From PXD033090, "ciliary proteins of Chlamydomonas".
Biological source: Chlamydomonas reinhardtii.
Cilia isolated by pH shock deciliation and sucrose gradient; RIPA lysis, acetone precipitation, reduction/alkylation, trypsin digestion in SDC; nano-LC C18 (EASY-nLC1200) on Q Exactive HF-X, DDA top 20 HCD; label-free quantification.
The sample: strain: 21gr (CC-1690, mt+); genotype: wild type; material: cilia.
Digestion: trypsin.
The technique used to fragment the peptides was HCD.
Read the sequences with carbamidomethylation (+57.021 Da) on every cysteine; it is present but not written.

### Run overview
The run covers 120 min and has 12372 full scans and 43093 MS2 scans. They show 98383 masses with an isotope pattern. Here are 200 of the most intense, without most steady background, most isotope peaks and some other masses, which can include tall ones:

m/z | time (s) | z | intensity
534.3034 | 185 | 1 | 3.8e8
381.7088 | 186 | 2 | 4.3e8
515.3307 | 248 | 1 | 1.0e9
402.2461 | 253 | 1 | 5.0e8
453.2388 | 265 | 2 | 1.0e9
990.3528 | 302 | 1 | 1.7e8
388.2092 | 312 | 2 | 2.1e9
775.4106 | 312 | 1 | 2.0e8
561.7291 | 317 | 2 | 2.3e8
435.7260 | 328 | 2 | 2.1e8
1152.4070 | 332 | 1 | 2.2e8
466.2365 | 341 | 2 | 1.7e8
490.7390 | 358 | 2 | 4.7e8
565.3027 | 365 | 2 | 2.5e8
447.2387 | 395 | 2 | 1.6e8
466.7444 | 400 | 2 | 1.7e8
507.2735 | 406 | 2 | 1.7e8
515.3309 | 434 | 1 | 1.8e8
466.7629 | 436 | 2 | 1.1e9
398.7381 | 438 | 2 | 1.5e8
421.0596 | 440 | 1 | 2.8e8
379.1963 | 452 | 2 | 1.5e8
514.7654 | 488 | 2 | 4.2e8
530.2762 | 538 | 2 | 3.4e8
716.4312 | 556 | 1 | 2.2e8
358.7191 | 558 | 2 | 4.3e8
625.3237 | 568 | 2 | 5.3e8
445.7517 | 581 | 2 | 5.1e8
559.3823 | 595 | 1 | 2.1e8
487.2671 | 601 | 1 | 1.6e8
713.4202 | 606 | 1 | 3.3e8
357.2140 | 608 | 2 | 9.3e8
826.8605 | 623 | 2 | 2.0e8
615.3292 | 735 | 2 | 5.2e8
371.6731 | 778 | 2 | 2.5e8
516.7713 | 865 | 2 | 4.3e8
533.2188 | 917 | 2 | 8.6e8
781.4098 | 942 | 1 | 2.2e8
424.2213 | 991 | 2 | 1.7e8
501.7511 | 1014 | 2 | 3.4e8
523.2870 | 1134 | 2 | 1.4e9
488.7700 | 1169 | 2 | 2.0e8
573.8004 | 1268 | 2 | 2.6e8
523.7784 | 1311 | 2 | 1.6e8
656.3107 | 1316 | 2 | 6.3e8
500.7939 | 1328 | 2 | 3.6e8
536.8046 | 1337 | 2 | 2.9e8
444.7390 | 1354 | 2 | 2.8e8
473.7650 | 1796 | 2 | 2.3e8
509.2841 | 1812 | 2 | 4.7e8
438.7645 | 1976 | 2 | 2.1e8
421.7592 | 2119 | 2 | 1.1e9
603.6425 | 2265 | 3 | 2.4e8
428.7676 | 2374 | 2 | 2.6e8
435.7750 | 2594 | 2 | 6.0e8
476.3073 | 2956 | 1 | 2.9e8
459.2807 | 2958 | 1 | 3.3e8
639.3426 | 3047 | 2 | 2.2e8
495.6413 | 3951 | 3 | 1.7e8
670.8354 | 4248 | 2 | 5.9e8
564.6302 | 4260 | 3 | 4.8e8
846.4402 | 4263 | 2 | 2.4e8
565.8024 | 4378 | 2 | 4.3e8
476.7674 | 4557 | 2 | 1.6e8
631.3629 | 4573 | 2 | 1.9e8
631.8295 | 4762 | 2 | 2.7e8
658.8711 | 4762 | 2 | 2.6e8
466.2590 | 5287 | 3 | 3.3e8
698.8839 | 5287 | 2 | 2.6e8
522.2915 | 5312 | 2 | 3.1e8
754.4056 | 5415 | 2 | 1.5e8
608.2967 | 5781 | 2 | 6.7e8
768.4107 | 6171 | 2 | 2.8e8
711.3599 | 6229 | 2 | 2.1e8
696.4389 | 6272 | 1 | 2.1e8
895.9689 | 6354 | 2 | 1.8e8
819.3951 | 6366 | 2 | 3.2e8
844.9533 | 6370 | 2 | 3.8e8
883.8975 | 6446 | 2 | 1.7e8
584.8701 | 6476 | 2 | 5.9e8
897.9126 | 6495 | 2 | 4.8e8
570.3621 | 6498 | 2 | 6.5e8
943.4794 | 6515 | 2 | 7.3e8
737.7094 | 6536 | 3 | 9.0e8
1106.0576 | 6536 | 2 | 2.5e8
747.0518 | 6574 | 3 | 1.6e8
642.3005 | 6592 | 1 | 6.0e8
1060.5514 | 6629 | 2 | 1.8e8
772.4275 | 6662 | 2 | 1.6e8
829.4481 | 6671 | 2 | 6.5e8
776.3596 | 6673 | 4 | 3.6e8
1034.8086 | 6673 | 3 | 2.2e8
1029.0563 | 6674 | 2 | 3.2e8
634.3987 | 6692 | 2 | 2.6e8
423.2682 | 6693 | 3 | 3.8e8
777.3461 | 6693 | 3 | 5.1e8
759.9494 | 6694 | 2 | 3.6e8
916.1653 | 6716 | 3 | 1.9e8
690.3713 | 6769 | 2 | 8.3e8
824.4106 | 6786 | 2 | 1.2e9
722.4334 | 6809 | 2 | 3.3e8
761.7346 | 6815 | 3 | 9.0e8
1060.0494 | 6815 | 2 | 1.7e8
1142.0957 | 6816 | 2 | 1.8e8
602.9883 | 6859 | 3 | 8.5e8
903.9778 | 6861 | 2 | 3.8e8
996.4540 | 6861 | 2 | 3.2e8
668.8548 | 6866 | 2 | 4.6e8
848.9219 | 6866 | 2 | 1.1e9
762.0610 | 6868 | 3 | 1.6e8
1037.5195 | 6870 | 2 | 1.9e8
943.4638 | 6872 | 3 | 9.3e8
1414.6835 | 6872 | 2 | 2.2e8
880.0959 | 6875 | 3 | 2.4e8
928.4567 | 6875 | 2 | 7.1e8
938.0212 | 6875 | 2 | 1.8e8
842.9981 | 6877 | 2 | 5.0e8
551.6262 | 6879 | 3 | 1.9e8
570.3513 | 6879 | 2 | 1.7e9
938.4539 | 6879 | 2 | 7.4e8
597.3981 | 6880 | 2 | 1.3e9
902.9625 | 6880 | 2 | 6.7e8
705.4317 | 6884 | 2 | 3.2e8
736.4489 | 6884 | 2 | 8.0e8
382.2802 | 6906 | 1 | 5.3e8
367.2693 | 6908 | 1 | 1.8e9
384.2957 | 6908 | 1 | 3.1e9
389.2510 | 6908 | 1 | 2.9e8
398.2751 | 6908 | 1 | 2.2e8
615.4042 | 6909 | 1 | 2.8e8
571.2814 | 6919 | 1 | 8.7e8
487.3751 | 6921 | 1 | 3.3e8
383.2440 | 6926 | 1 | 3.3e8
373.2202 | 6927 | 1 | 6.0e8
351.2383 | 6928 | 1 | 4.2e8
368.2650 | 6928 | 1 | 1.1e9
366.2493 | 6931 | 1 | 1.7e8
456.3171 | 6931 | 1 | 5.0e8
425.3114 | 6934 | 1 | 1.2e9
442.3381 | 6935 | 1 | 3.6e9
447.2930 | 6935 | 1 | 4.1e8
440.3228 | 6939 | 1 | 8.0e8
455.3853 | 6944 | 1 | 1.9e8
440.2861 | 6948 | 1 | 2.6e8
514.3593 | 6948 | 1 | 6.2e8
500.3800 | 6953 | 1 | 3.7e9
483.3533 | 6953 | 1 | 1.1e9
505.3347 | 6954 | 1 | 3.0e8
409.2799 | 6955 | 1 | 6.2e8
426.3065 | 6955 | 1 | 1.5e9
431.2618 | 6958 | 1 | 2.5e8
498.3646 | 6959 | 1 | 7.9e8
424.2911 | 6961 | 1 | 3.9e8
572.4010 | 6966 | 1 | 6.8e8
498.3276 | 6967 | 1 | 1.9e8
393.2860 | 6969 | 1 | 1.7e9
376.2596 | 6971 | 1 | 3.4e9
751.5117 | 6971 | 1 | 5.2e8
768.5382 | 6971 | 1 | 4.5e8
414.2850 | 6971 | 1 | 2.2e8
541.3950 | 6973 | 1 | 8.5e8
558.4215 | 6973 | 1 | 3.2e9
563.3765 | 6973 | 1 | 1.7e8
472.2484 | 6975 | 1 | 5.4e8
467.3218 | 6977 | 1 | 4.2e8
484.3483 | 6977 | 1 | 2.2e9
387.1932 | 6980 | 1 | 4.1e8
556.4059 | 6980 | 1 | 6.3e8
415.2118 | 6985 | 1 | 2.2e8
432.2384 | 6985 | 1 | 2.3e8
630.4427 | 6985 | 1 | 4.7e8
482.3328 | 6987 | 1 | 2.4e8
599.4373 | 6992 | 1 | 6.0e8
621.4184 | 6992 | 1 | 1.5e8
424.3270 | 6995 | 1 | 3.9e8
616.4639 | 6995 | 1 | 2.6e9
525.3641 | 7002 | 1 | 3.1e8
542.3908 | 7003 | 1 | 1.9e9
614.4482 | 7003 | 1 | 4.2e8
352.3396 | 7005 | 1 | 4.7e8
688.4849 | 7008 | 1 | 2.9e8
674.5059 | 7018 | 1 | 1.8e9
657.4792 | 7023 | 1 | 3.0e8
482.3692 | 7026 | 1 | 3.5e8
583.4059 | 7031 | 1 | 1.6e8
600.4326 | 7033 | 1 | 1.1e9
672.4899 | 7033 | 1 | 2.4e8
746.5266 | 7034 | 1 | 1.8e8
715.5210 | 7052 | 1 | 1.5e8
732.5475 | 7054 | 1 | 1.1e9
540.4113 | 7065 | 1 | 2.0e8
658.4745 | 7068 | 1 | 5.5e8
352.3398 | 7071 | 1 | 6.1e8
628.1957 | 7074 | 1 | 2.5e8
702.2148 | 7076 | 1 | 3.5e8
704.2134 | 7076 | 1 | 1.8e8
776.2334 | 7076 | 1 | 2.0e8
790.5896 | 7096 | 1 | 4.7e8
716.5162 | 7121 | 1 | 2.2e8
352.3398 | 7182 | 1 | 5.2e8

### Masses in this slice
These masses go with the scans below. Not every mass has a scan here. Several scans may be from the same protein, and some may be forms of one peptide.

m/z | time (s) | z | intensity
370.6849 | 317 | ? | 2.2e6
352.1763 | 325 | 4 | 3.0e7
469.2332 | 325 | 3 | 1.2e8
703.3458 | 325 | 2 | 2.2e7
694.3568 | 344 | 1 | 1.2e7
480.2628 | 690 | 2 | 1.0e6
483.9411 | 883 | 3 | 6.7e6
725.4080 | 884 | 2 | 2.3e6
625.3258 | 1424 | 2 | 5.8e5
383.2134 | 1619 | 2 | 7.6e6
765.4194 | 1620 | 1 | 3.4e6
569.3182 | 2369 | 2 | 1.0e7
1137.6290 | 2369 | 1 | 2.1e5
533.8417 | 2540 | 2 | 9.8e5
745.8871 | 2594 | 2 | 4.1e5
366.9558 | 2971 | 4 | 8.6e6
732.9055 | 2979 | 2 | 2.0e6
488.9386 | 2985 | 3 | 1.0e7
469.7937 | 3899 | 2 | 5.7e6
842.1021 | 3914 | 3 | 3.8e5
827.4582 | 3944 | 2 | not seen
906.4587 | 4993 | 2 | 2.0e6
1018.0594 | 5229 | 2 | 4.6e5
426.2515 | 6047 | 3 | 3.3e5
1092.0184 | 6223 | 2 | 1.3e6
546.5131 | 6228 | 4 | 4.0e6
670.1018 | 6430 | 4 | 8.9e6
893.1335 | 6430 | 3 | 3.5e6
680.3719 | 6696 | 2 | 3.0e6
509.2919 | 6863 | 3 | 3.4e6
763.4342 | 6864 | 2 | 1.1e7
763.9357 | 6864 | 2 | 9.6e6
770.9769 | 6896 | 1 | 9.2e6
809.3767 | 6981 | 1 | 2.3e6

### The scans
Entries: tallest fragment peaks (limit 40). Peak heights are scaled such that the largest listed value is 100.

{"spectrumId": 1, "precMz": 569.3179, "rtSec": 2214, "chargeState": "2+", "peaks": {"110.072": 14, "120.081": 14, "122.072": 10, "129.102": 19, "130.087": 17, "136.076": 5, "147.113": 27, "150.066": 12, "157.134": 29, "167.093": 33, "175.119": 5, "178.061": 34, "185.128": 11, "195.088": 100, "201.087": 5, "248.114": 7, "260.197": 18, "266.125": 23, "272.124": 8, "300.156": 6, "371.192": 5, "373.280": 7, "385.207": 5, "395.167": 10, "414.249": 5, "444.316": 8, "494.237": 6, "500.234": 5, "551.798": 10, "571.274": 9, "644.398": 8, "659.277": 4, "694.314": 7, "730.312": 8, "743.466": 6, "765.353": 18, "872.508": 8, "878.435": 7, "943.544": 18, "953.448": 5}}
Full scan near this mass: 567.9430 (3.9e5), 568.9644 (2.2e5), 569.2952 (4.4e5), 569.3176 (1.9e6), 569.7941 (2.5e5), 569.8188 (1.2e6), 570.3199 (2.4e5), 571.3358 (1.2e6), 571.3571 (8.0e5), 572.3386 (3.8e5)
Interpreted peaks: 147.113 -> y1 +K | 260.197 -> y2 +L | 373.280 -> y3 +L | 444.316 -> y4 +A | 644.398 -> y6 +AE | 743.466 -> y7 +V | 872.508 -> y8 +E | 943.544 -> y9 +A | 195.088 -> b2 +GH | 266.125 -> b3 +A | 395.167 -> b4 +E | 494.237 -> b5 +V | 694.314 -> b7 +AE | 765.353 -> b8 +A | 878.435 -> b9 +L | 129.102 -> y1-H2O | 130.087 -> y1-NH3 | 248.114 -> b3-H2O | 167.093 -> a2 | 157.134 -> internal AL-CO | 185.128 -> internal AL | 201.087 -> internal AE | 272.124 -> internal AEA | 300.156 -> internal AEV | 371.192 -> internal AEVA | 385.207 -> internal AEAL | 110.072 -> imm. H
Call: GHAEVAEALLK [firm]

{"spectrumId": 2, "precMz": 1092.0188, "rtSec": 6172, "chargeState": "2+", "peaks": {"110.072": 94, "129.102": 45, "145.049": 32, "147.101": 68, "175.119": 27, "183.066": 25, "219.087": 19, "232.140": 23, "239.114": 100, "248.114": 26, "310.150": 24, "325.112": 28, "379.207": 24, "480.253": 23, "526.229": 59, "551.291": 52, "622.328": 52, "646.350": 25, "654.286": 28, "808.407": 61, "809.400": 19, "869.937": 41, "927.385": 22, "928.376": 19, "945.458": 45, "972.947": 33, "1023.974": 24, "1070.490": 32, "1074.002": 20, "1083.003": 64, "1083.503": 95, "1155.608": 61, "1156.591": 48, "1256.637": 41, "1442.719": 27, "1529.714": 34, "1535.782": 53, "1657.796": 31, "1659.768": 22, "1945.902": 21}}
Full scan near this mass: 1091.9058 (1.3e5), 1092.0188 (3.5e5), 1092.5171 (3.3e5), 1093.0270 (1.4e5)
Interpreted peaks: 175.119 -> y1 +R | 232.140 -> y2 +G | 379.207 -> y3 +F | 480.253 -> y4 +T | 551.291 -> y5 +A | 622.328 -> y6 +A | 808.407 -> y7 +W | 945.458 -> y8 +H | 1155.608 -> y10 +PL | 1256.637 -> y11 +T | 1442.719 -> y13 +GE | 1657.796 -> y15 +QS | 972.947 -> y18(2+) +ATD | 239.114 -> b2 +HT | 310.150 -> b3 +A | 526.229 -> b5 +TD | 654.286 -> b6 +Q | 927.385 -> b9 +SGE | 1083.003 -> precursor-H2O(2+) | 1083.503 -> precursor-NH3(2+) | 110.072 -> imm. H
Call: HTATDQSGETPLHWAATFGR [firm]

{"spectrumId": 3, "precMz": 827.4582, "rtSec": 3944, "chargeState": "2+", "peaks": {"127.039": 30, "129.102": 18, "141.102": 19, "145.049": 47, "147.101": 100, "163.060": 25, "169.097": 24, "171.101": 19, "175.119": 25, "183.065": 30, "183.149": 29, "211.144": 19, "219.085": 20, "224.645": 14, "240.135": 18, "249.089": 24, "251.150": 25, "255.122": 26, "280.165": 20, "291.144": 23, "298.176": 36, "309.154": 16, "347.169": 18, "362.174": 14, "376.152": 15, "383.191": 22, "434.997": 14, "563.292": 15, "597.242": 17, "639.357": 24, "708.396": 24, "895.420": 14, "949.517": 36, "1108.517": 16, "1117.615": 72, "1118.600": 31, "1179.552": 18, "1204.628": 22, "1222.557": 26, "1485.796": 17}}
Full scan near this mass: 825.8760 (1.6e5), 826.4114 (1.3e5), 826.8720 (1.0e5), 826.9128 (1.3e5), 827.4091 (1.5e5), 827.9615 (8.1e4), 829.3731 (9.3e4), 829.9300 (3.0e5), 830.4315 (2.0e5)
Interpreted peaks: 175.119 -> y1 +R | 639.357 -> y7 | 949.517 -> y11 | 1117.615 -> y13 +PA | 1204.628 -> y14 +S | 1485.796 -> y17 +API | 169.097 -> b2 +AP | 240.135 -> b3 +A | 141.102 -> a2 | 280.165 -> internal PIS-H2O | 298.176 -> internal PIS
Call: APAPISPAPAAAPPAAGAR [good]

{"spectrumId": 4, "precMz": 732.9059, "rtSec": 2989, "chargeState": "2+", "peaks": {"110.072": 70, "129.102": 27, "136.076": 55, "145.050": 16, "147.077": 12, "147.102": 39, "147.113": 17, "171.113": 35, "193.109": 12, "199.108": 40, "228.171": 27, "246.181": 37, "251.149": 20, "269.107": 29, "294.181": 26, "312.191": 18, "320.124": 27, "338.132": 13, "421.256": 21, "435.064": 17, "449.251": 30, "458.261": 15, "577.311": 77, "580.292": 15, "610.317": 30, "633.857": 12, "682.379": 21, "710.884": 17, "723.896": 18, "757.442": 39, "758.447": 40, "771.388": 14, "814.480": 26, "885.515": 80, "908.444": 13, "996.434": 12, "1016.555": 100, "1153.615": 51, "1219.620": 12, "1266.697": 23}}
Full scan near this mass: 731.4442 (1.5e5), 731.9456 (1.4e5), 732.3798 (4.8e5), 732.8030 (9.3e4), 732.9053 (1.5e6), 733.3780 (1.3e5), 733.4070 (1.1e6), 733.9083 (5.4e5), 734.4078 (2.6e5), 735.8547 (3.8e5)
Interpreted peaks: 147.113 -> y1 +K | 246.181 -> y2 +V | 458.261 -> y4 +PD | 814.480 -> y7 +SLR | 885.515 -> y8 +A | 1016.555 -> y9 +M | 1153.615 -> y10 +H | 577.311 -> y10(2+) | 1266.697 -> y11 +L | 633.857 -> y11(2+) | 682.379 -> y12(2+) +P | 199.108 -> b2 +TP | 312.191 -> b3 +L | 449.251 -> b4 +H | 580.292 -> b5 +M | 1219.620 -> b11 | 610.317 -> b11(2+) | 129.102 -> y1-H2O | 228.171 -> y2-H2O | 294.181 -> b3-H2O | 171.113 -> a2 | 421.256 -> a4 | 723.896 -> precursor-H2O(2+) | 251.149 -> internal LH | 269.107 -> internal HM | 110.072 -> imm. H
Call: TPLHMASLRPDVK [firm]

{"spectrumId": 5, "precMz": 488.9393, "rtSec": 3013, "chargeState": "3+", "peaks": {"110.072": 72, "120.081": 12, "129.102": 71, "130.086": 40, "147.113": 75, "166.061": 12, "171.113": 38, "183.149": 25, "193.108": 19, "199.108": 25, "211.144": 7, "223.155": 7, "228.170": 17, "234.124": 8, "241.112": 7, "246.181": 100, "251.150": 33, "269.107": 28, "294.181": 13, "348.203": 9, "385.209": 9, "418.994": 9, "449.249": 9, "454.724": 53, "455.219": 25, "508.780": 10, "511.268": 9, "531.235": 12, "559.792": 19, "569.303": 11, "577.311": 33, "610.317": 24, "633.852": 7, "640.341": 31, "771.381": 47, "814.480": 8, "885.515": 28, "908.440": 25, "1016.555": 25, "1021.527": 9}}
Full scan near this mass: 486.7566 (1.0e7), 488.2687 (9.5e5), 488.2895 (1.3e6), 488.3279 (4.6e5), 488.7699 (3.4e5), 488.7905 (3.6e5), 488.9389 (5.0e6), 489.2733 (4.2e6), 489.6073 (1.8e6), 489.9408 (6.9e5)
The same neutral mass as scan 4, in a different charge state and at about the same time. The peaks in common include that scan's b11(2+), y1, y2, y7, y8, y9, y10(2+) and y11(2+).
Interpreted peaks: 147.113 -> y1 +K | 246.181 -> y2 +V | 814.480 -> y7 | 885.515 -> y8 +A | 1016.555 -> y9 +M | 508.780 -> y9(2+) | 577.311 -> y10(2+) +H | 385.209 -> y10(3+) | 633.852 -> y11(2+) +L | 199.108 -> b2 +TP | 449.249 -> b4 +LH | 610.317 -> b11(2+) | 129.102 -> y1-H2O | 130.086 -> y1-NH3 | 228.170 -> y2-H2O | 294.181 -> b3-H2O | 171.113 -> a2 | 183.149 -> internal PL-CO | 211.144 -> internal PL | 223.155 -> internal LH-CO | 241.112 -> internal HM-CO | 251.150 -> internal LH | 269.107 -> internal HM | 348.203 -> internal PLH | 110.072 -> imm. H
Call: TPLHMASLRPDVK [firm]

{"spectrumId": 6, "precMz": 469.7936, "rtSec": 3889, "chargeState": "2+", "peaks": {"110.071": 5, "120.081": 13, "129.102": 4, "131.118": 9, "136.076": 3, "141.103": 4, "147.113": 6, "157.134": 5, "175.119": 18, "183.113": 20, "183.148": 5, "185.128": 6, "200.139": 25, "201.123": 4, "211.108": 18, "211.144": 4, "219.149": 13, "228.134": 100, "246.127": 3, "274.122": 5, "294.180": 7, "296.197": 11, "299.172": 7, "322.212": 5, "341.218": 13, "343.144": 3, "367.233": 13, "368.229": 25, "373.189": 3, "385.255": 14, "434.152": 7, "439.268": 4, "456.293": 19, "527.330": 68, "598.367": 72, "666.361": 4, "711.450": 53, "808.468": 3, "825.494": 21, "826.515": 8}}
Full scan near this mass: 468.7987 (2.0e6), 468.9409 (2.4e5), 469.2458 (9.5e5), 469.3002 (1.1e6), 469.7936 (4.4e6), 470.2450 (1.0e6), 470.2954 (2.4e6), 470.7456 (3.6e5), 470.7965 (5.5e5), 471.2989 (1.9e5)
Interpreted peaks: 175.119 -> y1 +R | 385.255 -> y3 +PI | 456.293 -> y4 +A | 527.330 -> y5 +A | 598.367 -> y6 +A | 711.450 -> y7 +L | 825.494 -> y8 +N | 228.134 -> b2 +IN | 341.218 -> b3 +L | 368.229 -> y3-NH3 | 439.268 -> y4-NH3 | 808.468 -> y8-NH3 | 211.108 -> b2-NH3 | 200.139 -> a2 | 157.134 -> internal LA-CO | 183.148 -> internal PI-CO | 185.128 -> internal LA | 211.144 -> internal PI | 299.172 -> internal NLA
Call: INLAAAPIR [firm]

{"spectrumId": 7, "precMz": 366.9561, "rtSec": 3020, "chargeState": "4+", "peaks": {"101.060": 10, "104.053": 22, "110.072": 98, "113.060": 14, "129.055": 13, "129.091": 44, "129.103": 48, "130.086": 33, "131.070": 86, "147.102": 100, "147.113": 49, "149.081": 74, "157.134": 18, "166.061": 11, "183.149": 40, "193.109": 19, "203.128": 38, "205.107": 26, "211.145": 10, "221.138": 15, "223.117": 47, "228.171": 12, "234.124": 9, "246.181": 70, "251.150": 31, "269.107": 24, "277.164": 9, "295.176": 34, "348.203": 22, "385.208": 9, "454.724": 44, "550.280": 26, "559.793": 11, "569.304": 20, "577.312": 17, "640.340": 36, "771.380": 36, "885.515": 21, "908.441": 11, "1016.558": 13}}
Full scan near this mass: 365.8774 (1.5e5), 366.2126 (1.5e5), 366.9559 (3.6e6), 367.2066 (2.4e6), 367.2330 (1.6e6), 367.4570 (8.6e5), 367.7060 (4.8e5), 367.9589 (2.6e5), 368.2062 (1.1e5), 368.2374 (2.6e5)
Same neutral mass as scan 5, at another charge and at about the same time. Recurring here: that scan's y1, y2, y8, y9, y10(2+) and y10(3+).
Interpreted peaks: 147.113 -> y1 +K | 246.181 -> y2 +V | 885.515 -> y8 | 1016.558 -> y9 +M | 577.312 -> y10(2+) +H | 385.208 -> y10(3+) | 129.103 -> y1-H2O | 130.086 -> y1-NH3 | 228.171 -> y2-H2O | 348.203 -> internal PLH | 550.280 -> internal PLHMA | 104.053 -> imm. M | 110.072 -> imm. H
Call: TPLHMASLRPDVK [good]

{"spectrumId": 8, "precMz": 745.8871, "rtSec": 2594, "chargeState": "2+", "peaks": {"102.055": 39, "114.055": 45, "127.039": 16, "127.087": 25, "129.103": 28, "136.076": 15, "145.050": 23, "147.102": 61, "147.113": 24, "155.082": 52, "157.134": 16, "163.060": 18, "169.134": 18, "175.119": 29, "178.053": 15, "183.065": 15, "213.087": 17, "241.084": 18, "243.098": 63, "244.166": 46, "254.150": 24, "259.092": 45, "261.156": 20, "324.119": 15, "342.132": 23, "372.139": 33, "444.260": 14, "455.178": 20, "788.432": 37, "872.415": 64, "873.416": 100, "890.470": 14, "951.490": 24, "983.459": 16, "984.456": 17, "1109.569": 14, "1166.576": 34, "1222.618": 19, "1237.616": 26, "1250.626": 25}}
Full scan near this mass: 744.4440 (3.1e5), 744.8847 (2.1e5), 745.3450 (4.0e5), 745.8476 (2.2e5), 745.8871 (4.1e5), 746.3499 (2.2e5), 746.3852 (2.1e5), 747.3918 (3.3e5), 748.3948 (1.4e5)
Interpreted peaks: 175.119 -> y1 +R | 444.260 -> y4 +PTA | 788.432 -> y8 | 951.490 -> y9 +Y | 1109.569 -> y11 +SA | 1166.576 -> y12 +G | 1237.616 -> y13 +A | 155.082 -> b2 +GP | 254.150 -> b3 +V | 127.087 -> a2 | 136.076 -> imm. Y
Call: GPVAGSAYGSVTPTAR [firm]

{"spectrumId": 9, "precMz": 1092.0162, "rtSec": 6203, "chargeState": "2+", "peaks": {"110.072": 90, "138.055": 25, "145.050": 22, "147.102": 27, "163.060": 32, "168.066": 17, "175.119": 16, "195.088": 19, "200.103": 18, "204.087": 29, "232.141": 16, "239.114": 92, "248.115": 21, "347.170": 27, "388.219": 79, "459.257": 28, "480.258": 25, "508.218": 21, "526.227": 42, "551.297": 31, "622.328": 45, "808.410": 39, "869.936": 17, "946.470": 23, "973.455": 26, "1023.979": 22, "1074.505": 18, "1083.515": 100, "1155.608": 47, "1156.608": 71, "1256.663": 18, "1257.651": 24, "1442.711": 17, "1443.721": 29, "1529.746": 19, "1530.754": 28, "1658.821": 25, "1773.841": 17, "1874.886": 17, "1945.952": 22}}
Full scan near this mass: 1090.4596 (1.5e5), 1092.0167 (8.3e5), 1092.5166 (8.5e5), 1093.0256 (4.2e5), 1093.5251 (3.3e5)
The same precursor as scan 2. Shared peaks include that scan's y2, y4, y5, y6, y7, y10, y11 and y13.
Interpreted peaks: 175.119 -> y1 +R | 232.141 -> y2 +G | 480.258 -> y4 +TF | 551.297 -> y5 +A | 622.328 -> y6 +A | 808.410 -> y7 +W | 1155.608 -> y10 +PLH | 1256.663 -> y11 +T | 1442.711 -> y13 +GE | 1529.746 -> y14 +S | 239.114 -> b2 +HT | 526.227 -> b5 +ATD | 508.218 -> b5-H2O | 1083.515 -> precursor-NH3(2+) | 110.072 -> imm. H | 1443.721 -> y13 13C | 1530.754 -> y14 13C
Call: HTATDQSGETPLHWAATFGR [firm]

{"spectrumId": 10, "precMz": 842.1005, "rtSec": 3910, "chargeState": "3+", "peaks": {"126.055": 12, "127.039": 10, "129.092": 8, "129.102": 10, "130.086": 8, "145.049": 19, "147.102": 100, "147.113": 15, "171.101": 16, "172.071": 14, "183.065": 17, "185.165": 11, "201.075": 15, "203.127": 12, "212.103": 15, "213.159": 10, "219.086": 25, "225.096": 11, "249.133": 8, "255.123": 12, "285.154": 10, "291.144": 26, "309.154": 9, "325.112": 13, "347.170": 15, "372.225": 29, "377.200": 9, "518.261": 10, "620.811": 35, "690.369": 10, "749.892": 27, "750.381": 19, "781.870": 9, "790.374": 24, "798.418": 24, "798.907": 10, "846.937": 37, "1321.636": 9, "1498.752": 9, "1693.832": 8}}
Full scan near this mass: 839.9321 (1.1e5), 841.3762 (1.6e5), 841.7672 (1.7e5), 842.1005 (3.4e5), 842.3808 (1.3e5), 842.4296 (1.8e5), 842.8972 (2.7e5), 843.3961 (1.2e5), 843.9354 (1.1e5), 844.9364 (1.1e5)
Interpreted peaks: 147.113 -> y1 +K | 372.225 -> y4 +PAG | 1498.752 -> y16 | 749.892 -> y16(2+) | 798.418 -> y17(2+) +P | 846.937 -> y18(2+) +P | 213.159 -> b2 +LV | 129.102 -> y1-H2O | 130.086 -> y1-NH3 | 1693.832 -> b18-H2O | 185.165 -> a2 | 518.261 -> internal PPPPE
Call: LVSASSSGAAPPPPEPEHVAAGAAPAGK at M+1 [tentative]

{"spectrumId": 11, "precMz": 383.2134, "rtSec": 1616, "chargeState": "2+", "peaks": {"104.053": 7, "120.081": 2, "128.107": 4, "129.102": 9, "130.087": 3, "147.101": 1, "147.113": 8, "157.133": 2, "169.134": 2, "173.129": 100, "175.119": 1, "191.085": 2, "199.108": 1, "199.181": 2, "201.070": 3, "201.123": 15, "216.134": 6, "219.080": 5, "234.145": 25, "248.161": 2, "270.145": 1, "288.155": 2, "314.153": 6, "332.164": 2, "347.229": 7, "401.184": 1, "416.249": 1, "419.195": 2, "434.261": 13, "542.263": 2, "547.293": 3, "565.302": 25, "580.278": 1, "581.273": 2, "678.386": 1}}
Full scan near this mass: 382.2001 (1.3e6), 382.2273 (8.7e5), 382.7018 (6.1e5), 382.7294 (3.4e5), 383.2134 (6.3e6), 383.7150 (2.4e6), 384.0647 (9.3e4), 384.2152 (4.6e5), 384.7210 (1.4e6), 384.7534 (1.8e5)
Interpreted peaks: 147.113 -> y1 +K | 234.145 -> y2 +S | 347.229 -> y3 +L | 434.261 -> y4 +S | 565.302 -> y5 +M | 678.386 -> y6 +L | 201.123 -> b2 +SL | 332.164 -> b3 +M | 419.195 -> b4 +S | 129.102 -> y1-H2O | 130.087 -> y1-NH3 | 216.134 -> y2-H2O | 416.249 -> y4-H2O | 547.293 -> y5-H2O | 314.153 -> b3-H2O | 401.184 -> b4-H2O | 173.129 -> a2 | 191.085 -> internal MS-CO | 201.070 -> internal MS-H2O | 219.080 -> internal MS | 270.145 -> internal SLS-H2O | 288.155 -> internal SLS | 104.053 -> imm. M
Call: SLMSLSK [firm]

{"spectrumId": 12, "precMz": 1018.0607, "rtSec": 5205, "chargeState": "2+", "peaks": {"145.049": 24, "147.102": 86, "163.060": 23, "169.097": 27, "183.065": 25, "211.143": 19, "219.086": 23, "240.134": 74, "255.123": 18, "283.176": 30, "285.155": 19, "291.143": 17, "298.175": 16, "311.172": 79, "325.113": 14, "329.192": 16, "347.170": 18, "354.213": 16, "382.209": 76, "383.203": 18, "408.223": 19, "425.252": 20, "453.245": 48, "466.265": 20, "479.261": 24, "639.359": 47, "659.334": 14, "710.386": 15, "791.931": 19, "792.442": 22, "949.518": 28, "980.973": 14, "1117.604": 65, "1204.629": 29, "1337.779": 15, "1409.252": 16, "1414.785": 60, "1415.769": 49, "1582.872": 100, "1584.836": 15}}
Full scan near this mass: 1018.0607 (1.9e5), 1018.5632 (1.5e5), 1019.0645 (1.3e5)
Relative to scan 3, the neutral mass is about 381.20 Da heavier. The peaks in common include scan 3's y7, y11, y13 and y14.
Interpreted peaks: 639.359 -> y7 | 710.386 -> y8 +A | 949.518 -> y11 +PAA | 1117.604 -> y13 +PA | 1204.629 -> y14 +S | 1414.785 -> y16 +PI | 1582.872 -> y18 +PA | 791.931 -> y18(2+) | 240.134 -> b3 +AAP | 311.172 -> b4 +A | 382.209 -> b5 +A | 453.245 -> b6 +A | 283.176 -> a4 | 354.213 -> a5 | 425.252 -> a6 | 169.097 -> internal AP | 211.143 -> internal PI | 298.175 -> internal PIS | 408.223 -> internal PAAAP | 466.265 -> internal PAPIS | 479.261 -> internal PAAAPA
Call: AAPAAAPAPISPAPAAAPPAAGAR [good]

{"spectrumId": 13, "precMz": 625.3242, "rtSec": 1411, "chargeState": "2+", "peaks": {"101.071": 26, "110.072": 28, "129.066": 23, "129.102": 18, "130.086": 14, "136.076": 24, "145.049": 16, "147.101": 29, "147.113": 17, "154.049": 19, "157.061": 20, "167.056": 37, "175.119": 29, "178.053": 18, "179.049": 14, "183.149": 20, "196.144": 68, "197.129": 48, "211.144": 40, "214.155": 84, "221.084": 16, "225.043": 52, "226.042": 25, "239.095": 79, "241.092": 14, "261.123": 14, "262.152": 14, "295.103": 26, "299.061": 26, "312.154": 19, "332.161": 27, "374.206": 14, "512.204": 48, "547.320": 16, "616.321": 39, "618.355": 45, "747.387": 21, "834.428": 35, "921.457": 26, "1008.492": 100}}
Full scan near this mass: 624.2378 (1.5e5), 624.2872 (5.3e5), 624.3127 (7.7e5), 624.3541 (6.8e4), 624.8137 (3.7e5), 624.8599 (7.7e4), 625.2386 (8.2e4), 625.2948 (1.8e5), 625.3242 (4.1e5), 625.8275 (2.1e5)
Interpreted peaks: 175.119 -> y1 +R | 262.152 -> y2 +S | 547.320 -> y5 +TAL | 618.355 -> y6 +A | 747.387 -> y7 +E | 374.206 -> y7(2+) | 834.428 -> y8 +S | 921.457 -> y9 +S | 1008.492 -> y10 +S | 312.154 -> b3-NH3 | 101.071 -> a1 | 214.155 -> a2 | 616.321 -> precursor-H2O(2+)
Call: QISSSEATALSR [firm]

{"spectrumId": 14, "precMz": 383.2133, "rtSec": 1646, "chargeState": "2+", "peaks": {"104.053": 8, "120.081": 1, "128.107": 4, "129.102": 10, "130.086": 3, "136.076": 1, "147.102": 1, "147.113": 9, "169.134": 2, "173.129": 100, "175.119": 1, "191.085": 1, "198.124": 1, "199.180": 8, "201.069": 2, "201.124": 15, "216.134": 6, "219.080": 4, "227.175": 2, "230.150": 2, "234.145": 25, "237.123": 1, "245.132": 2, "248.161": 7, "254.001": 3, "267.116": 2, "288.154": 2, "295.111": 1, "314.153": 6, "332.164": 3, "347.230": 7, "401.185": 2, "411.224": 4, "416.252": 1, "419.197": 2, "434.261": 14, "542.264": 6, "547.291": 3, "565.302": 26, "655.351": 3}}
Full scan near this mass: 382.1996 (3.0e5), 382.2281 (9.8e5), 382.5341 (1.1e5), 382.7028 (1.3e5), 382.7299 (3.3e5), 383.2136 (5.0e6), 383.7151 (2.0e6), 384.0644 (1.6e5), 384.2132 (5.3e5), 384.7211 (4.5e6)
Same precursor as scan 11. The peaks in common include that scan's b2, b3, b4, y1, y2, y3, y4 and y5.
Interpreted peaks: 147.113 -> y1 +K | 234.145 -> y2 +S | 347.230 -> y3 +L | 434.261 -> y4 +S | 565.302 -> y5 +M | 201.124 -> b2 +SL | 332.164 -> b3 +M | 419.197 -> b4 +S | 129.102 -> y1-H2O | 130.086 -> y1-NH3 | 216.134 -> y2-H2O | 416.252 -> y4-H2O | 547.291 -> y5-H2O | 314.153 -> b3-H2O | 401.185 -> b4-H2O | 173.129 -> a2 | 191.085 -> internal MS-CO | 201.069 -> internal MS-H2O | 219.080 -> internal MS | 245.132 -> internal LM | 288.154 -> internal SLS | 104.053 -> imm. M
Call: SLMSLSK [firm]

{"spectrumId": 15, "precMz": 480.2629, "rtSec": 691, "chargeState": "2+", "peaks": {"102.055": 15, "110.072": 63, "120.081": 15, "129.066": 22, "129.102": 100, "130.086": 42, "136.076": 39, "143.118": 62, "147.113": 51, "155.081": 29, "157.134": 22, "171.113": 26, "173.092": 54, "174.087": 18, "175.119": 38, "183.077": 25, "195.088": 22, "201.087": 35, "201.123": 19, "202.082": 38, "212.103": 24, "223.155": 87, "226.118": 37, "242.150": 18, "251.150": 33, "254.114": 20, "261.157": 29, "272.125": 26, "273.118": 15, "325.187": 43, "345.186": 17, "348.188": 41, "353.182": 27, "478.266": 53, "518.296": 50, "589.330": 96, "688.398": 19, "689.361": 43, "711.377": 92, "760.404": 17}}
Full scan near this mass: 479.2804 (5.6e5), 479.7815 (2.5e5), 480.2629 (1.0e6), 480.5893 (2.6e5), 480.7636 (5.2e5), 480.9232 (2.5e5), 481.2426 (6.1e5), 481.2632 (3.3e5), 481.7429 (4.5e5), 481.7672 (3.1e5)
Interpreted peaks: 147.113 -> y1 +K | 261.157 -> y2 +N | 348.188 -> y3 +S | 518.296 -> y5 +GL | 589.330 -> y6 +A | 688.398 -> y7 +V | 201.087 -> b2 +EA | 272.125 -> b3 +A | 129.102 -> y1-H2O | 130.086 -> y1-NH3 | 183.077 -> b2-H2O | 254.114 -> b3-H2O | 353.182 -> b4-H2O | 102.055 -> a1 | 173.092 -> a2 | 242.150 -> internal AAV
Call: EAAVAGLSNK [firm]
Apparently also in the isolation window: NSAPNPSFK, charge 2, m/z 481.24; its peaks: 202.082 -> b2 | 273.118 -> b3 | 478.266 -> y4 | 689.361 -> y6 | 760.404 -> y7

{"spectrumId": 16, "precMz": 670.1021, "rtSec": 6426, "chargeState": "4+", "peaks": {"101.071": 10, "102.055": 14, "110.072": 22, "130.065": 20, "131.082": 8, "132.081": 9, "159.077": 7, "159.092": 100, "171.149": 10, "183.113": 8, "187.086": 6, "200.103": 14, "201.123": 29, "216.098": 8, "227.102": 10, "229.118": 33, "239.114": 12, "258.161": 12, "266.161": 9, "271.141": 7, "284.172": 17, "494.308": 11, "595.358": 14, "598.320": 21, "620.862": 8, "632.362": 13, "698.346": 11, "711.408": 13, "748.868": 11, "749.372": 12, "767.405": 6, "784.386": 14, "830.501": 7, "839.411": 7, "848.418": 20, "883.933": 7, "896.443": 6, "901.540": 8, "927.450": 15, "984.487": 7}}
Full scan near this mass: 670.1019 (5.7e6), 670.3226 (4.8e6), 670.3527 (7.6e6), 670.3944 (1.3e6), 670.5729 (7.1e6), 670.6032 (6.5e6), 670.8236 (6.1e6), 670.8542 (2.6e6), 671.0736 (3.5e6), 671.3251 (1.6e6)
Interpreted peaks: 284.172 -> y2 +HK | 494.308 -> y4 +PL | 595.358 -> y5 +T | 767.405 -> y7 +GD | 896.443 -> y8 +E | 698.346 -> y13(2+) | 748.868 -> y14(2+) +T | 784.386 -> y15(2+) +A | 848.418 -> y17(2+) +GA | 883.933 -> y18(2+) +A | 927.450 -> y19(2+) +S | 229.118 -> b2 +VE | 598.320 -> b6 | 711.408 -> b7 +L | 266.161 -> y2-H2O | 839.411 -> y17-H2O(2+) | 201.123 -> a2 | 131.082 -> internal SA-CO | 159.077 -> internal SA | 200.103 -> internal AQ | 216.098 -> internal SAG | 271.141 -> internal AQA | 101.071 -> imm. Q | 102.055 -> imm. E | 110.072 -> imm. H | 749.372 -> y14(2+) 13C
Call: VEVAQALLSAGAATGAQDKEGDTPLHK [firm]

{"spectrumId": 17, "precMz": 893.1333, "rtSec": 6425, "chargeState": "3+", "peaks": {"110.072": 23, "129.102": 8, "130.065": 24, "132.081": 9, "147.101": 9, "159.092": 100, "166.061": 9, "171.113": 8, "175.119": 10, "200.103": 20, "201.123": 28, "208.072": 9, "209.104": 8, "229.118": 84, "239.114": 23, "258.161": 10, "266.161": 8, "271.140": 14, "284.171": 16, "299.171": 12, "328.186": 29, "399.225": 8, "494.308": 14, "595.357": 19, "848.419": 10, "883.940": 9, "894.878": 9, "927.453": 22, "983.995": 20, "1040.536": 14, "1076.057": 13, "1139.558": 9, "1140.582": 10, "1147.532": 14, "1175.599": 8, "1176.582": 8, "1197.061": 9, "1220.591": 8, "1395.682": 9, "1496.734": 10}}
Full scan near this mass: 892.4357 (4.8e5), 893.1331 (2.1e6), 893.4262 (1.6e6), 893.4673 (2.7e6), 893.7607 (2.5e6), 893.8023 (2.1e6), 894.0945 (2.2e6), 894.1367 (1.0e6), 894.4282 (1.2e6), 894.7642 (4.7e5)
The same neutral mass as scan 16, at another charge and at about the same time. Shared peaks include that scan's b2, y2, y4, y5, y17(2+), y18(2+) and y19(2+).
Interpreted peaks: 284.171 -> y2 +HK | 494.308 -> y4 +PL | 595.357 -> y5 +T | 1395.682 -> y13 | 1496.734 -> y14 +T | 848.419 -> y17(2+) +GAA | 883.940 -> y18(2+) +A | 927.453 -> y19(2+) +S | 983.995 -> y20(2+) +L | 1040.536 -> y21(2+) +L | 1076.057 -> y22(2+) +A | 1175.599 -> y24(2+) +AQ | 229.118 -> b2 +VE | 328.186 -> b3 +V | 399.225 -> b4 +A | 129.102 -> y1-H2O | 266.161 -> y2-H2O | 201.123 -> a2 | 171.113 -> internal VA | 200.103 -> internal AQ | 271.140 -> internal AQA | 299.171 -> internal VAQ | 110.072 -> imm. H
Call: VEVAQALLSAGAATGAQDKEGDTPLHK [firm]

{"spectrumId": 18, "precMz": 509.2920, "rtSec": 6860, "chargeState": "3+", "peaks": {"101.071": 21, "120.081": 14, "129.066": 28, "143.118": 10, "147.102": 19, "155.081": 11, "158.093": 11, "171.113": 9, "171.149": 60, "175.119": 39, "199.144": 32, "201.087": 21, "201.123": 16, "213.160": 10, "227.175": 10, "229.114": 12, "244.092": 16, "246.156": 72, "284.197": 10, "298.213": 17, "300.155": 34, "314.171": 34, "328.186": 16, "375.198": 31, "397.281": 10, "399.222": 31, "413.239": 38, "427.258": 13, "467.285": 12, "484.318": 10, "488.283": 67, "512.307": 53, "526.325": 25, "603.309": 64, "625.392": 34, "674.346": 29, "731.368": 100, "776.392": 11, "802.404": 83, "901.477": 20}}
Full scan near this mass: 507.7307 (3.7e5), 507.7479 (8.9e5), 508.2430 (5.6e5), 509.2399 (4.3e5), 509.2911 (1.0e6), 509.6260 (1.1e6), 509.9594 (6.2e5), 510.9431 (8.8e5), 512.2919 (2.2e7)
Interpreted peaks: 175.119 -> y1 +R | 246.156 -> y2 +A | 375.198 -> y3 +E | 488.283 -> y4 +L | 603.309 -> y5 +D | 674.346 -> y6 +A | 731.368 -> y7 +G | 802.404 -> y8 +A | 901.477 -> y9 +V | 199.144 -> b2 +VV | 328.186 -> b3 +E | 399.222 -> b4 +A | 512.307 -> b5 +L | 625.392 -> b6 +L | 158.093 -> y1-NH3 | 171.149 -> a2 | 101.071 -> internal AG-CO | 129.066 -> internal AG | 143.118 -> internal VA-CO | 171.113 -> internal VA | 201.087 -> internal EA | 213.160 -> internal LV | 227.175 -> internal LL | 244.092 -> internal GAD | 284.197 -> internal LVA | 298.213 -> internal ALL | 300.155 -> internal VEA | 314.171 -> internal EAL | 397.281 -> internal ALLV | 413.239 -> internal VEAL | 427.258 -> internal EALL
Call: VVEALLVAGADLEAR [firm]

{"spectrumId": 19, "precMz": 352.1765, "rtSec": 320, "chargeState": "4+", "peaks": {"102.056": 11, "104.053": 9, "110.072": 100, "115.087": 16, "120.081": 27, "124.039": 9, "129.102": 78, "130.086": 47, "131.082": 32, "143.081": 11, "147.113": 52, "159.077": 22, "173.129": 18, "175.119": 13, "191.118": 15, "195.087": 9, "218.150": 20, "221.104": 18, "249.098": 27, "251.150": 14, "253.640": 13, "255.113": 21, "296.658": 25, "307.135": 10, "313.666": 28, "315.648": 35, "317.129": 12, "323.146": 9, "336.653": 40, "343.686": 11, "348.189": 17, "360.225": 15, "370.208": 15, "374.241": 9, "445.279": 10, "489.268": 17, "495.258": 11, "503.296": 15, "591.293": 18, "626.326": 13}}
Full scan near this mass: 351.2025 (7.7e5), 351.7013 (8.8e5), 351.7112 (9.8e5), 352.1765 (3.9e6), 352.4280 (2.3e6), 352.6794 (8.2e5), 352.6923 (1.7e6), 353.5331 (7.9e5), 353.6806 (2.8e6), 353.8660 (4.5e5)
Interpreted peaks: 147.113 -> y1 +K | 218.150 -> y2 +A | 360.225 -> y4 +AA | 489.268 -> y5 +E | 626.326 -> y6 +H | 313.666 -> y6(2+) | 370.208 -> y7(2+) +L | 323.146 -> b3 +GQH | 129.102 -> y1-H2O | 130.086 -> y1-NH3 | 102.056 -> imm. E | 110.072 -> imm. H
Call: GQHGESALHEAAAK [firm]

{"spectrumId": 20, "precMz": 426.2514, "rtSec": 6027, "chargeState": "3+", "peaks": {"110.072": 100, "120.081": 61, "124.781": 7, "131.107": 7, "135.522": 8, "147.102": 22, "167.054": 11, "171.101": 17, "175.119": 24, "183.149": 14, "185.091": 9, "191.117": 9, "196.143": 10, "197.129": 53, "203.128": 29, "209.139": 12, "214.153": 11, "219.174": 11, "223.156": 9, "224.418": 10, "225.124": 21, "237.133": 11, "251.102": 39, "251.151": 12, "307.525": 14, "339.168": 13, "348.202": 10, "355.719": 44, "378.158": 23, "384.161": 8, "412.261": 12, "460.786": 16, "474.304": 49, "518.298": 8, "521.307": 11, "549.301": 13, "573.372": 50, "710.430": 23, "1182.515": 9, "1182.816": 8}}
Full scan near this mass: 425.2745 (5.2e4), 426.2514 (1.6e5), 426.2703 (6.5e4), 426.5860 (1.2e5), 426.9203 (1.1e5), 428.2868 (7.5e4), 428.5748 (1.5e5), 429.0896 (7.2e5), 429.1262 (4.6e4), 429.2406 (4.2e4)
Interpreted peaks: 175.119 -> y1 +R | 474.304 -> y4 +SVL | 573.372 -> y5 +V | 710.430 -> y6 +H | 355.719 -> y6(2+) | 412.261 -> y7(2+) +L | 460.786 -> y8(2+) +P | 307.525 -> y8(3+) | 518.298 -> y9(2+) +D | 225.124 -> b2-NH3 | 339.168 -> b3-H2O | 549.301 -> b5-H2O | 214.153 -> a2 | 209.139 -> internal HV-CO | 223.156 -> internal LH-CO | 237.133 -> internal HV | 251.151 -> internal LH | 348.202 -> internal PLH | 110.072 -> imm. H
Call: QLDPLHVSVLR [firm]

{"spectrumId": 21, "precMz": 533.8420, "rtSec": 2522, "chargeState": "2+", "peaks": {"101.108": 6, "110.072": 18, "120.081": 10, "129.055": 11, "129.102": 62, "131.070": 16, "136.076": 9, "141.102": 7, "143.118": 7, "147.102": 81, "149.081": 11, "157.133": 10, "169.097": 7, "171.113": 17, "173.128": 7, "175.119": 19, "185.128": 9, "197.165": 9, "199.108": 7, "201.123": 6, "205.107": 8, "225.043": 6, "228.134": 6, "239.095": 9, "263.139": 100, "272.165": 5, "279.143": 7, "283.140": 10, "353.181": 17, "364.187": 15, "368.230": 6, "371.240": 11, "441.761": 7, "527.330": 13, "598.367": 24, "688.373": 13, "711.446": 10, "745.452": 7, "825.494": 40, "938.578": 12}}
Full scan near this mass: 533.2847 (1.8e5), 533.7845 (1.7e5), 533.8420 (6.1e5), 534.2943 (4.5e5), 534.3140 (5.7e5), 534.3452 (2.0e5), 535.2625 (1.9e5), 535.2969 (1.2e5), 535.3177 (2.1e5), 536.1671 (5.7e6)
Against scan 6, the neutral mass is about 128.10 Da heavier. The peaks in common include that scan's y1, y5, y6, y7 and y8.
Interpreted peaks: 175.119 -> y1 +R | 527.330 -> y5 | 598.367 -> y6 +A | 711.446 -> y7 +L | 825.494 -> y8 +N | 938.578 -> y9 +I | 368.230 -> y3-NH3 | 101.108 -> a1
Call: KINLAAAPIR [firm]

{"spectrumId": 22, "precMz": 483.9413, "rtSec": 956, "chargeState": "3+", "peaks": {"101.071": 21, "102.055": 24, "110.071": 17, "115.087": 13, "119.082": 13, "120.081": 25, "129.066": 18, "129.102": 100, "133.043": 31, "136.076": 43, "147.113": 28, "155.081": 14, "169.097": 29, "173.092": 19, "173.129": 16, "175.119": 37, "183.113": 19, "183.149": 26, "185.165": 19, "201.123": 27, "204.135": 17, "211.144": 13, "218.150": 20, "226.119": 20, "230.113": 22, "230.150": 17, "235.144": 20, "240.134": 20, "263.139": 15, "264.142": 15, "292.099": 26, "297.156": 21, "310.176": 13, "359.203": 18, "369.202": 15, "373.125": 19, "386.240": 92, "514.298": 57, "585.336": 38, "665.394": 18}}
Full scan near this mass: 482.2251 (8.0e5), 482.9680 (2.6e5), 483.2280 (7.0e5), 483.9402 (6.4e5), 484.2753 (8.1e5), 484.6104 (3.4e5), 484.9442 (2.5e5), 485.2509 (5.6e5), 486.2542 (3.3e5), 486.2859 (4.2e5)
Interpreted peaks: 147.113 -> y1 +K | 218.150 -> y2 +A | 386.240 -> y4 +PA | 514.298 -> y6 +GA | 585.336 -> y7 +A | 230.150 -> b2 +TK | 665.394 -> b7 | 129.102 -> y1-H2O | 201.123 -> y2-NH3 | 310.176 -> b3-NH3 | 226.119 -> internal PAG | 240.134 -> internal APA | 297.156 -> internal PAGA | 102.055 -> imm. E
Call: TKPLPAGAEAGAPAAK [good]

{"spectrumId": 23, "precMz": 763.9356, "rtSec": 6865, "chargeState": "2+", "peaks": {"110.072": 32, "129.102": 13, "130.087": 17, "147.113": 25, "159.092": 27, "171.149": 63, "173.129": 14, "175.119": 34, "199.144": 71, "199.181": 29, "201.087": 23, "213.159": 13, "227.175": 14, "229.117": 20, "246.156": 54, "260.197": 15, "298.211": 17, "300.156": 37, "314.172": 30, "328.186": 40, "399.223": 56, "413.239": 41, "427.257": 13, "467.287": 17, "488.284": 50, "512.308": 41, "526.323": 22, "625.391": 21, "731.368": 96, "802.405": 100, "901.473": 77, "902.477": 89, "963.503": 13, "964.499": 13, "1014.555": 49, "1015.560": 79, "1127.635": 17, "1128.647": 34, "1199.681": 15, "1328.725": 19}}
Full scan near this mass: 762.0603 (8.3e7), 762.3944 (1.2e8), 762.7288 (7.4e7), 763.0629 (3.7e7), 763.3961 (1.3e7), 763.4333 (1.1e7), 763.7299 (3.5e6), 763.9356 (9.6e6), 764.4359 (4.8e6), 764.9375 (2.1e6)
Interpreted peaks: 175.119 -> y1 +R | 246.156 -> y2 +A | 488.284 -> y4 +LE | 731.368 -> y7 +GAD | 802.405 -> y8 +A | 901.473 -> y9 +V | 1014.555 -> y10 +L | 1127.635 -> y11 +L | 199.144 -> b2 +VV | 328.186 -> b3 +E | 399.223 -> b4 +A | 512.308 -> b5 +L | 625.391 -> b6 +L | 171.149 -> a2 | 199.181 -> internal LL-CO | 201.087 -> internal EA | 213.159 -> internal LV | 227.175 -> internal LL | 229.117 -> internal VE | 298.211 -> internal ALL | 300.156 -> internal VEA | 314.172 -> internal EAL | 413.239 -> internal VEAL | 427.257 -> internal EALL | 902.477 -> y9 13C | 1015.560 -> y10 13C | 1128.647 -> y11 13C
Call: VVEALLVAGADLEAR at M+1 [firm]

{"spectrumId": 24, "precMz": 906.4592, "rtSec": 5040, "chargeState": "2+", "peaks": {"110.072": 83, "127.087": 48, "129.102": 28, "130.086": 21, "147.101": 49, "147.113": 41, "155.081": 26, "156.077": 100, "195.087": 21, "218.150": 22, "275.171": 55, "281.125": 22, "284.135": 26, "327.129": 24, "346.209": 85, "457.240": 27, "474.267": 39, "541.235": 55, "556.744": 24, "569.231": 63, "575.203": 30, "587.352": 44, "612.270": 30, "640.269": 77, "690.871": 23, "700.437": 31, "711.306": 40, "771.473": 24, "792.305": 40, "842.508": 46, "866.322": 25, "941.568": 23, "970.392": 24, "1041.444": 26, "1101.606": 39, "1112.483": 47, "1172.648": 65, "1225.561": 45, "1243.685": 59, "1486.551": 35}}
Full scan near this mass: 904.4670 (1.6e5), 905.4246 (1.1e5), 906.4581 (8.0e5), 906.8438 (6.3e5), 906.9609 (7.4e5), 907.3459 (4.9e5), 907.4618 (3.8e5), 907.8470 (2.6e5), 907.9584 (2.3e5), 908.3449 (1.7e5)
Interpreted peaks: 147.113 -> y1 +K | 218.150 -> y2 +A | 275.171 -> y3 +G | 346.209 -> y4 +A | 474.267 -> y5 +Q | 587.352 -> y6 +L | 700.437 -> y7 +L | 771.473 -> y8 +A | 842.508 -> y9 +A | 1101.606 -> y11 +CV | 1172.648 -> y12 +A | 1243.685 -> y13 +A | 690.871 -> y14(2+) +H | 569.231 -> b6 | 640.269 -> b7 +A | 711.306 -> b8 +A | 1041.444 -> b11 +CVA | 1112.483 -> b12 +A | 556.744 -> b12(2+) | 1225.561 -> b13 +L | 129.102 -> y1-H2O | 130.086 -> y1-NH3 | 457.240 -> y5-NH3 | 541.235 -> a6 | 612.270 -> a7 | 195.087 -> internal GH | 110.072 -> imm. H
Call: ASSEGHAACVAALLQAGAK [firm]

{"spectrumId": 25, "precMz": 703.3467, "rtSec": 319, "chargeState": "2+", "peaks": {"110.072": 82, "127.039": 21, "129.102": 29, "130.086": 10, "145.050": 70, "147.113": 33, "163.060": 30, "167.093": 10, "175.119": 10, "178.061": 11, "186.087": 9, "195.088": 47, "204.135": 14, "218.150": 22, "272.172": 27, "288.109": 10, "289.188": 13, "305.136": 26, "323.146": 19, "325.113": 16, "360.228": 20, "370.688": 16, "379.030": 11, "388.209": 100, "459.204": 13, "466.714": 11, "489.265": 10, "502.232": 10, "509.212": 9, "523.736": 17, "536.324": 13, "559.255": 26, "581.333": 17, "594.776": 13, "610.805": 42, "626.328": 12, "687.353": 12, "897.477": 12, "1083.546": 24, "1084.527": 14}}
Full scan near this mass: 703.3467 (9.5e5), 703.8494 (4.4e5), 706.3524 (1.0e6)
The same neutral mass as scan 19, at another charge and at about the same time. Recurring here: scan 19's b3, y1, y2, y4, y5 and y6.
Interpreted peaks: 147.113 -> y1 +K | 218.150 -> y2 +A | 289.188 -> y3 +A | 360.228 -> y4 +A | 489.265 -> y5 +E | 626.328 -> y6 +H | 897.477 -> y9 +SAL | 1083.546 -> y11 +GE | 610.805 -> y12(2+) +H | 186.087 -> b2 +GQ | 323.146 -> b3 +H | 509.212 -> b5 +GE | 523.736 -> b10(2+) | 559.255 -> b11(2+) +A | 594.776 -> b12(2+) +A | 129.102 -> y1-H2O | 130.086 -> y1-NH3 | 305.136 -> b3-H2O | 167.093 -> internal HG-CO | 195.088 -> internal HG | 110.072 -> imm. H
Call: GQHGESALHEAAAK [firm]

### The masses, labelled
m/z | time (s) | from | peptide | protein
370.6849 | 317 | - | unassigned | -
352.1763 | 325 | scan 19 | GQHGESALHEAAAK | Uncharacterized protein (A0A2K3CRC2)
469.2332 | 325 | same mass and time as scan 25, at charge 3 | GQHGESALHEAAAK | Uncharacterized protein (A0A2K3CRC2)
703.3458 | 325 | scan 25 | GQHGESALHEAAAK | Uncharacterized protein (A0A2K3CRC2)
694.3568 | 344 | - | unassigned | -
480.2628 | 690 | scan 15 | EAAVAGLSNK | Leucine zipper transcription factor-like protein 1 (D5LAZ0)
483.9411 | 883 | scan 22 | TKPLPAGAEAGAPAAK | Protein dpy-30 homolog (A8J1X7)
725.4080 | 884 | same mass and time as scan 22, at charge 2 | TKPLPAGAEAGAPAAK | Protein dpy-30 homolog (A8J1X7)
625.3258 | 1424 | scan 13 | QISSSEATALSR | Leucine zipper transcription factor-like protein 1 (D5LAZ0)
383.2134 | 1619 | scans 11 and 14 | SLMSLSK | Uncharacterized protein (A0A2K3CRC2)
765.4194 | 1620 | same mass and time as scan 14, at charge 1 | SLMSLSK | Uncharacterized protein (A0A2K3CRC2)
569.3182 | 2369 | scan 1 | GHAEVAEALLK | Uncharacterized protein (A0A2K3CRC2)
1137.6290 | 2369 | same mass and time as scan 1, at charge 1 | GHAEVAEALLK | Uncharacterized protein (A0A2K3CRC2)
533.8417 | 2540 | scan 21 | KINLAAAPIR | Protein dpy-30 homolog (A8J1X7)
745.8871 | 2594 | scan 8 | GPVAGSAYGSVTPTAR | Uncharacterized protein (A0A2K3DR91)
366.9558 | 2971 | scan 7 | TPLHMASLRPDVK | Uncharacterized protein (A0A2K3CRC2)
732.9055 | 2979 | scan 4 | TPLHMASLRPDVK | Uncharacterized protein (A0A2K3CRC2)
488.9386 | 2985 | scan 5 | TPLHMASLRPDVK | Uncharacterized protein (A0A2K3CRC2)
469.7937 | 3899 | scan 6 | INLAAAPIR | Protein dpy-30 homolog (A8J1X7)
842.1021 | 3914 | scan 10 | LVSASSSGAAPPPPEPEHVAAGAAPAGK at M+1 (uncertain) | Uncharacterized protein (A0A2K3DR91), if the peptide is right
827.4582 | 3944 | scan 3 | APAPISPAPAAAPPAAGAR | Uncharacterized protein (A0A2K3CRC2)
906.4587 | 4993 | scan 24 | ASSEGHAACVAALLQAGAK | Uncharacterized protein (A0A2K3CRC2)
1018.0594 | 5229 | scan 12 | AAPAAAPAPISPAPAAAPPAAGAR | Uncharacterized protein (A0A2K3CRC2)
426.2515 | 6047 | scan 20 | QLDPLHVSVLR | Uncharacterized protein (A0A2K3DR91)
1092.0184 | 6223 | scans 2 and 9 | HTATDQSGETPLHWAATFGR | Uncharacterized protein (A0A2K3CRC2)
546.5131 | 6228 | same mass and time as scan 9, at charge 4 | HTATDQSGETPLHWAATFGR | Uncharacterized protein (A0A2K3CRC2)
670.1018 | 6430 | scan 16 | VEVAQALLSAGAATGAQDKEGDTPLHK | Uncharacterized protein (A0A2K3CRC2)
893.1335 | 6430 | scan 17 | VEVAQALLSAGAATGAQDKEGDTPLHK | Uncharacterized protein (A0A2K3CRC2)
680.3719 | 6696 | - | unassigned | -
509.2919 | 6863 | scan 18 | VVEALLVAGADLEAR | Uncharacterized protein (A0A2K3CRC2)
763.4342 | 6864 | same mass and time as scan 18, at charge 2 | VVEALLVAGADLEAR | Uncharacterized protein (A0A2K3CRC2)
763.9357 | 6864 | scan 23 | VVEALLVAGADLEAR at M+1 | Uncharacterized protein (A0A2K3CRC2)
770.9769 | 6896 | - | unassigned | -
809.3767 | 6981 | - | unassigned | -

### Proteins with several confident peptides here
- Scans 1, 2, 3, 4, 5, 7, 9, 11, 12, 14, 16, 17, 18, 19, 23, 24 and 25: 10 peptides of Uncharacterized protein (CHLRE_17g735350v5, A0A2K3CRC2). These scans cover residues 48-71, 85-91, 152-164, 180-204, 231-245 and 256-321 of its 371 residues.
- Scans 6, 21 and 22: 3 peptides of Protein dpy-30 homolog (CHLRE_06g279100v5, A8J1X7). These scans cover residues 41-50 and 93-108 of its 110 residues.
- Scans 8 and 20: 2 peptides of Uncharacterized protein (CHLRE_06g305251v5, A0A2K3DR91). These scans cover residues 982-997 and 1068-1078 of its 1808 residues. Scan 10 may belong here too.
- Scans 13 and 15: 2 peptides of Leucine zipper transcription factor-like protein 1 (182390m, D5LAZ0). These scans cover residues 113-124 and 213-222 of its 326 residues.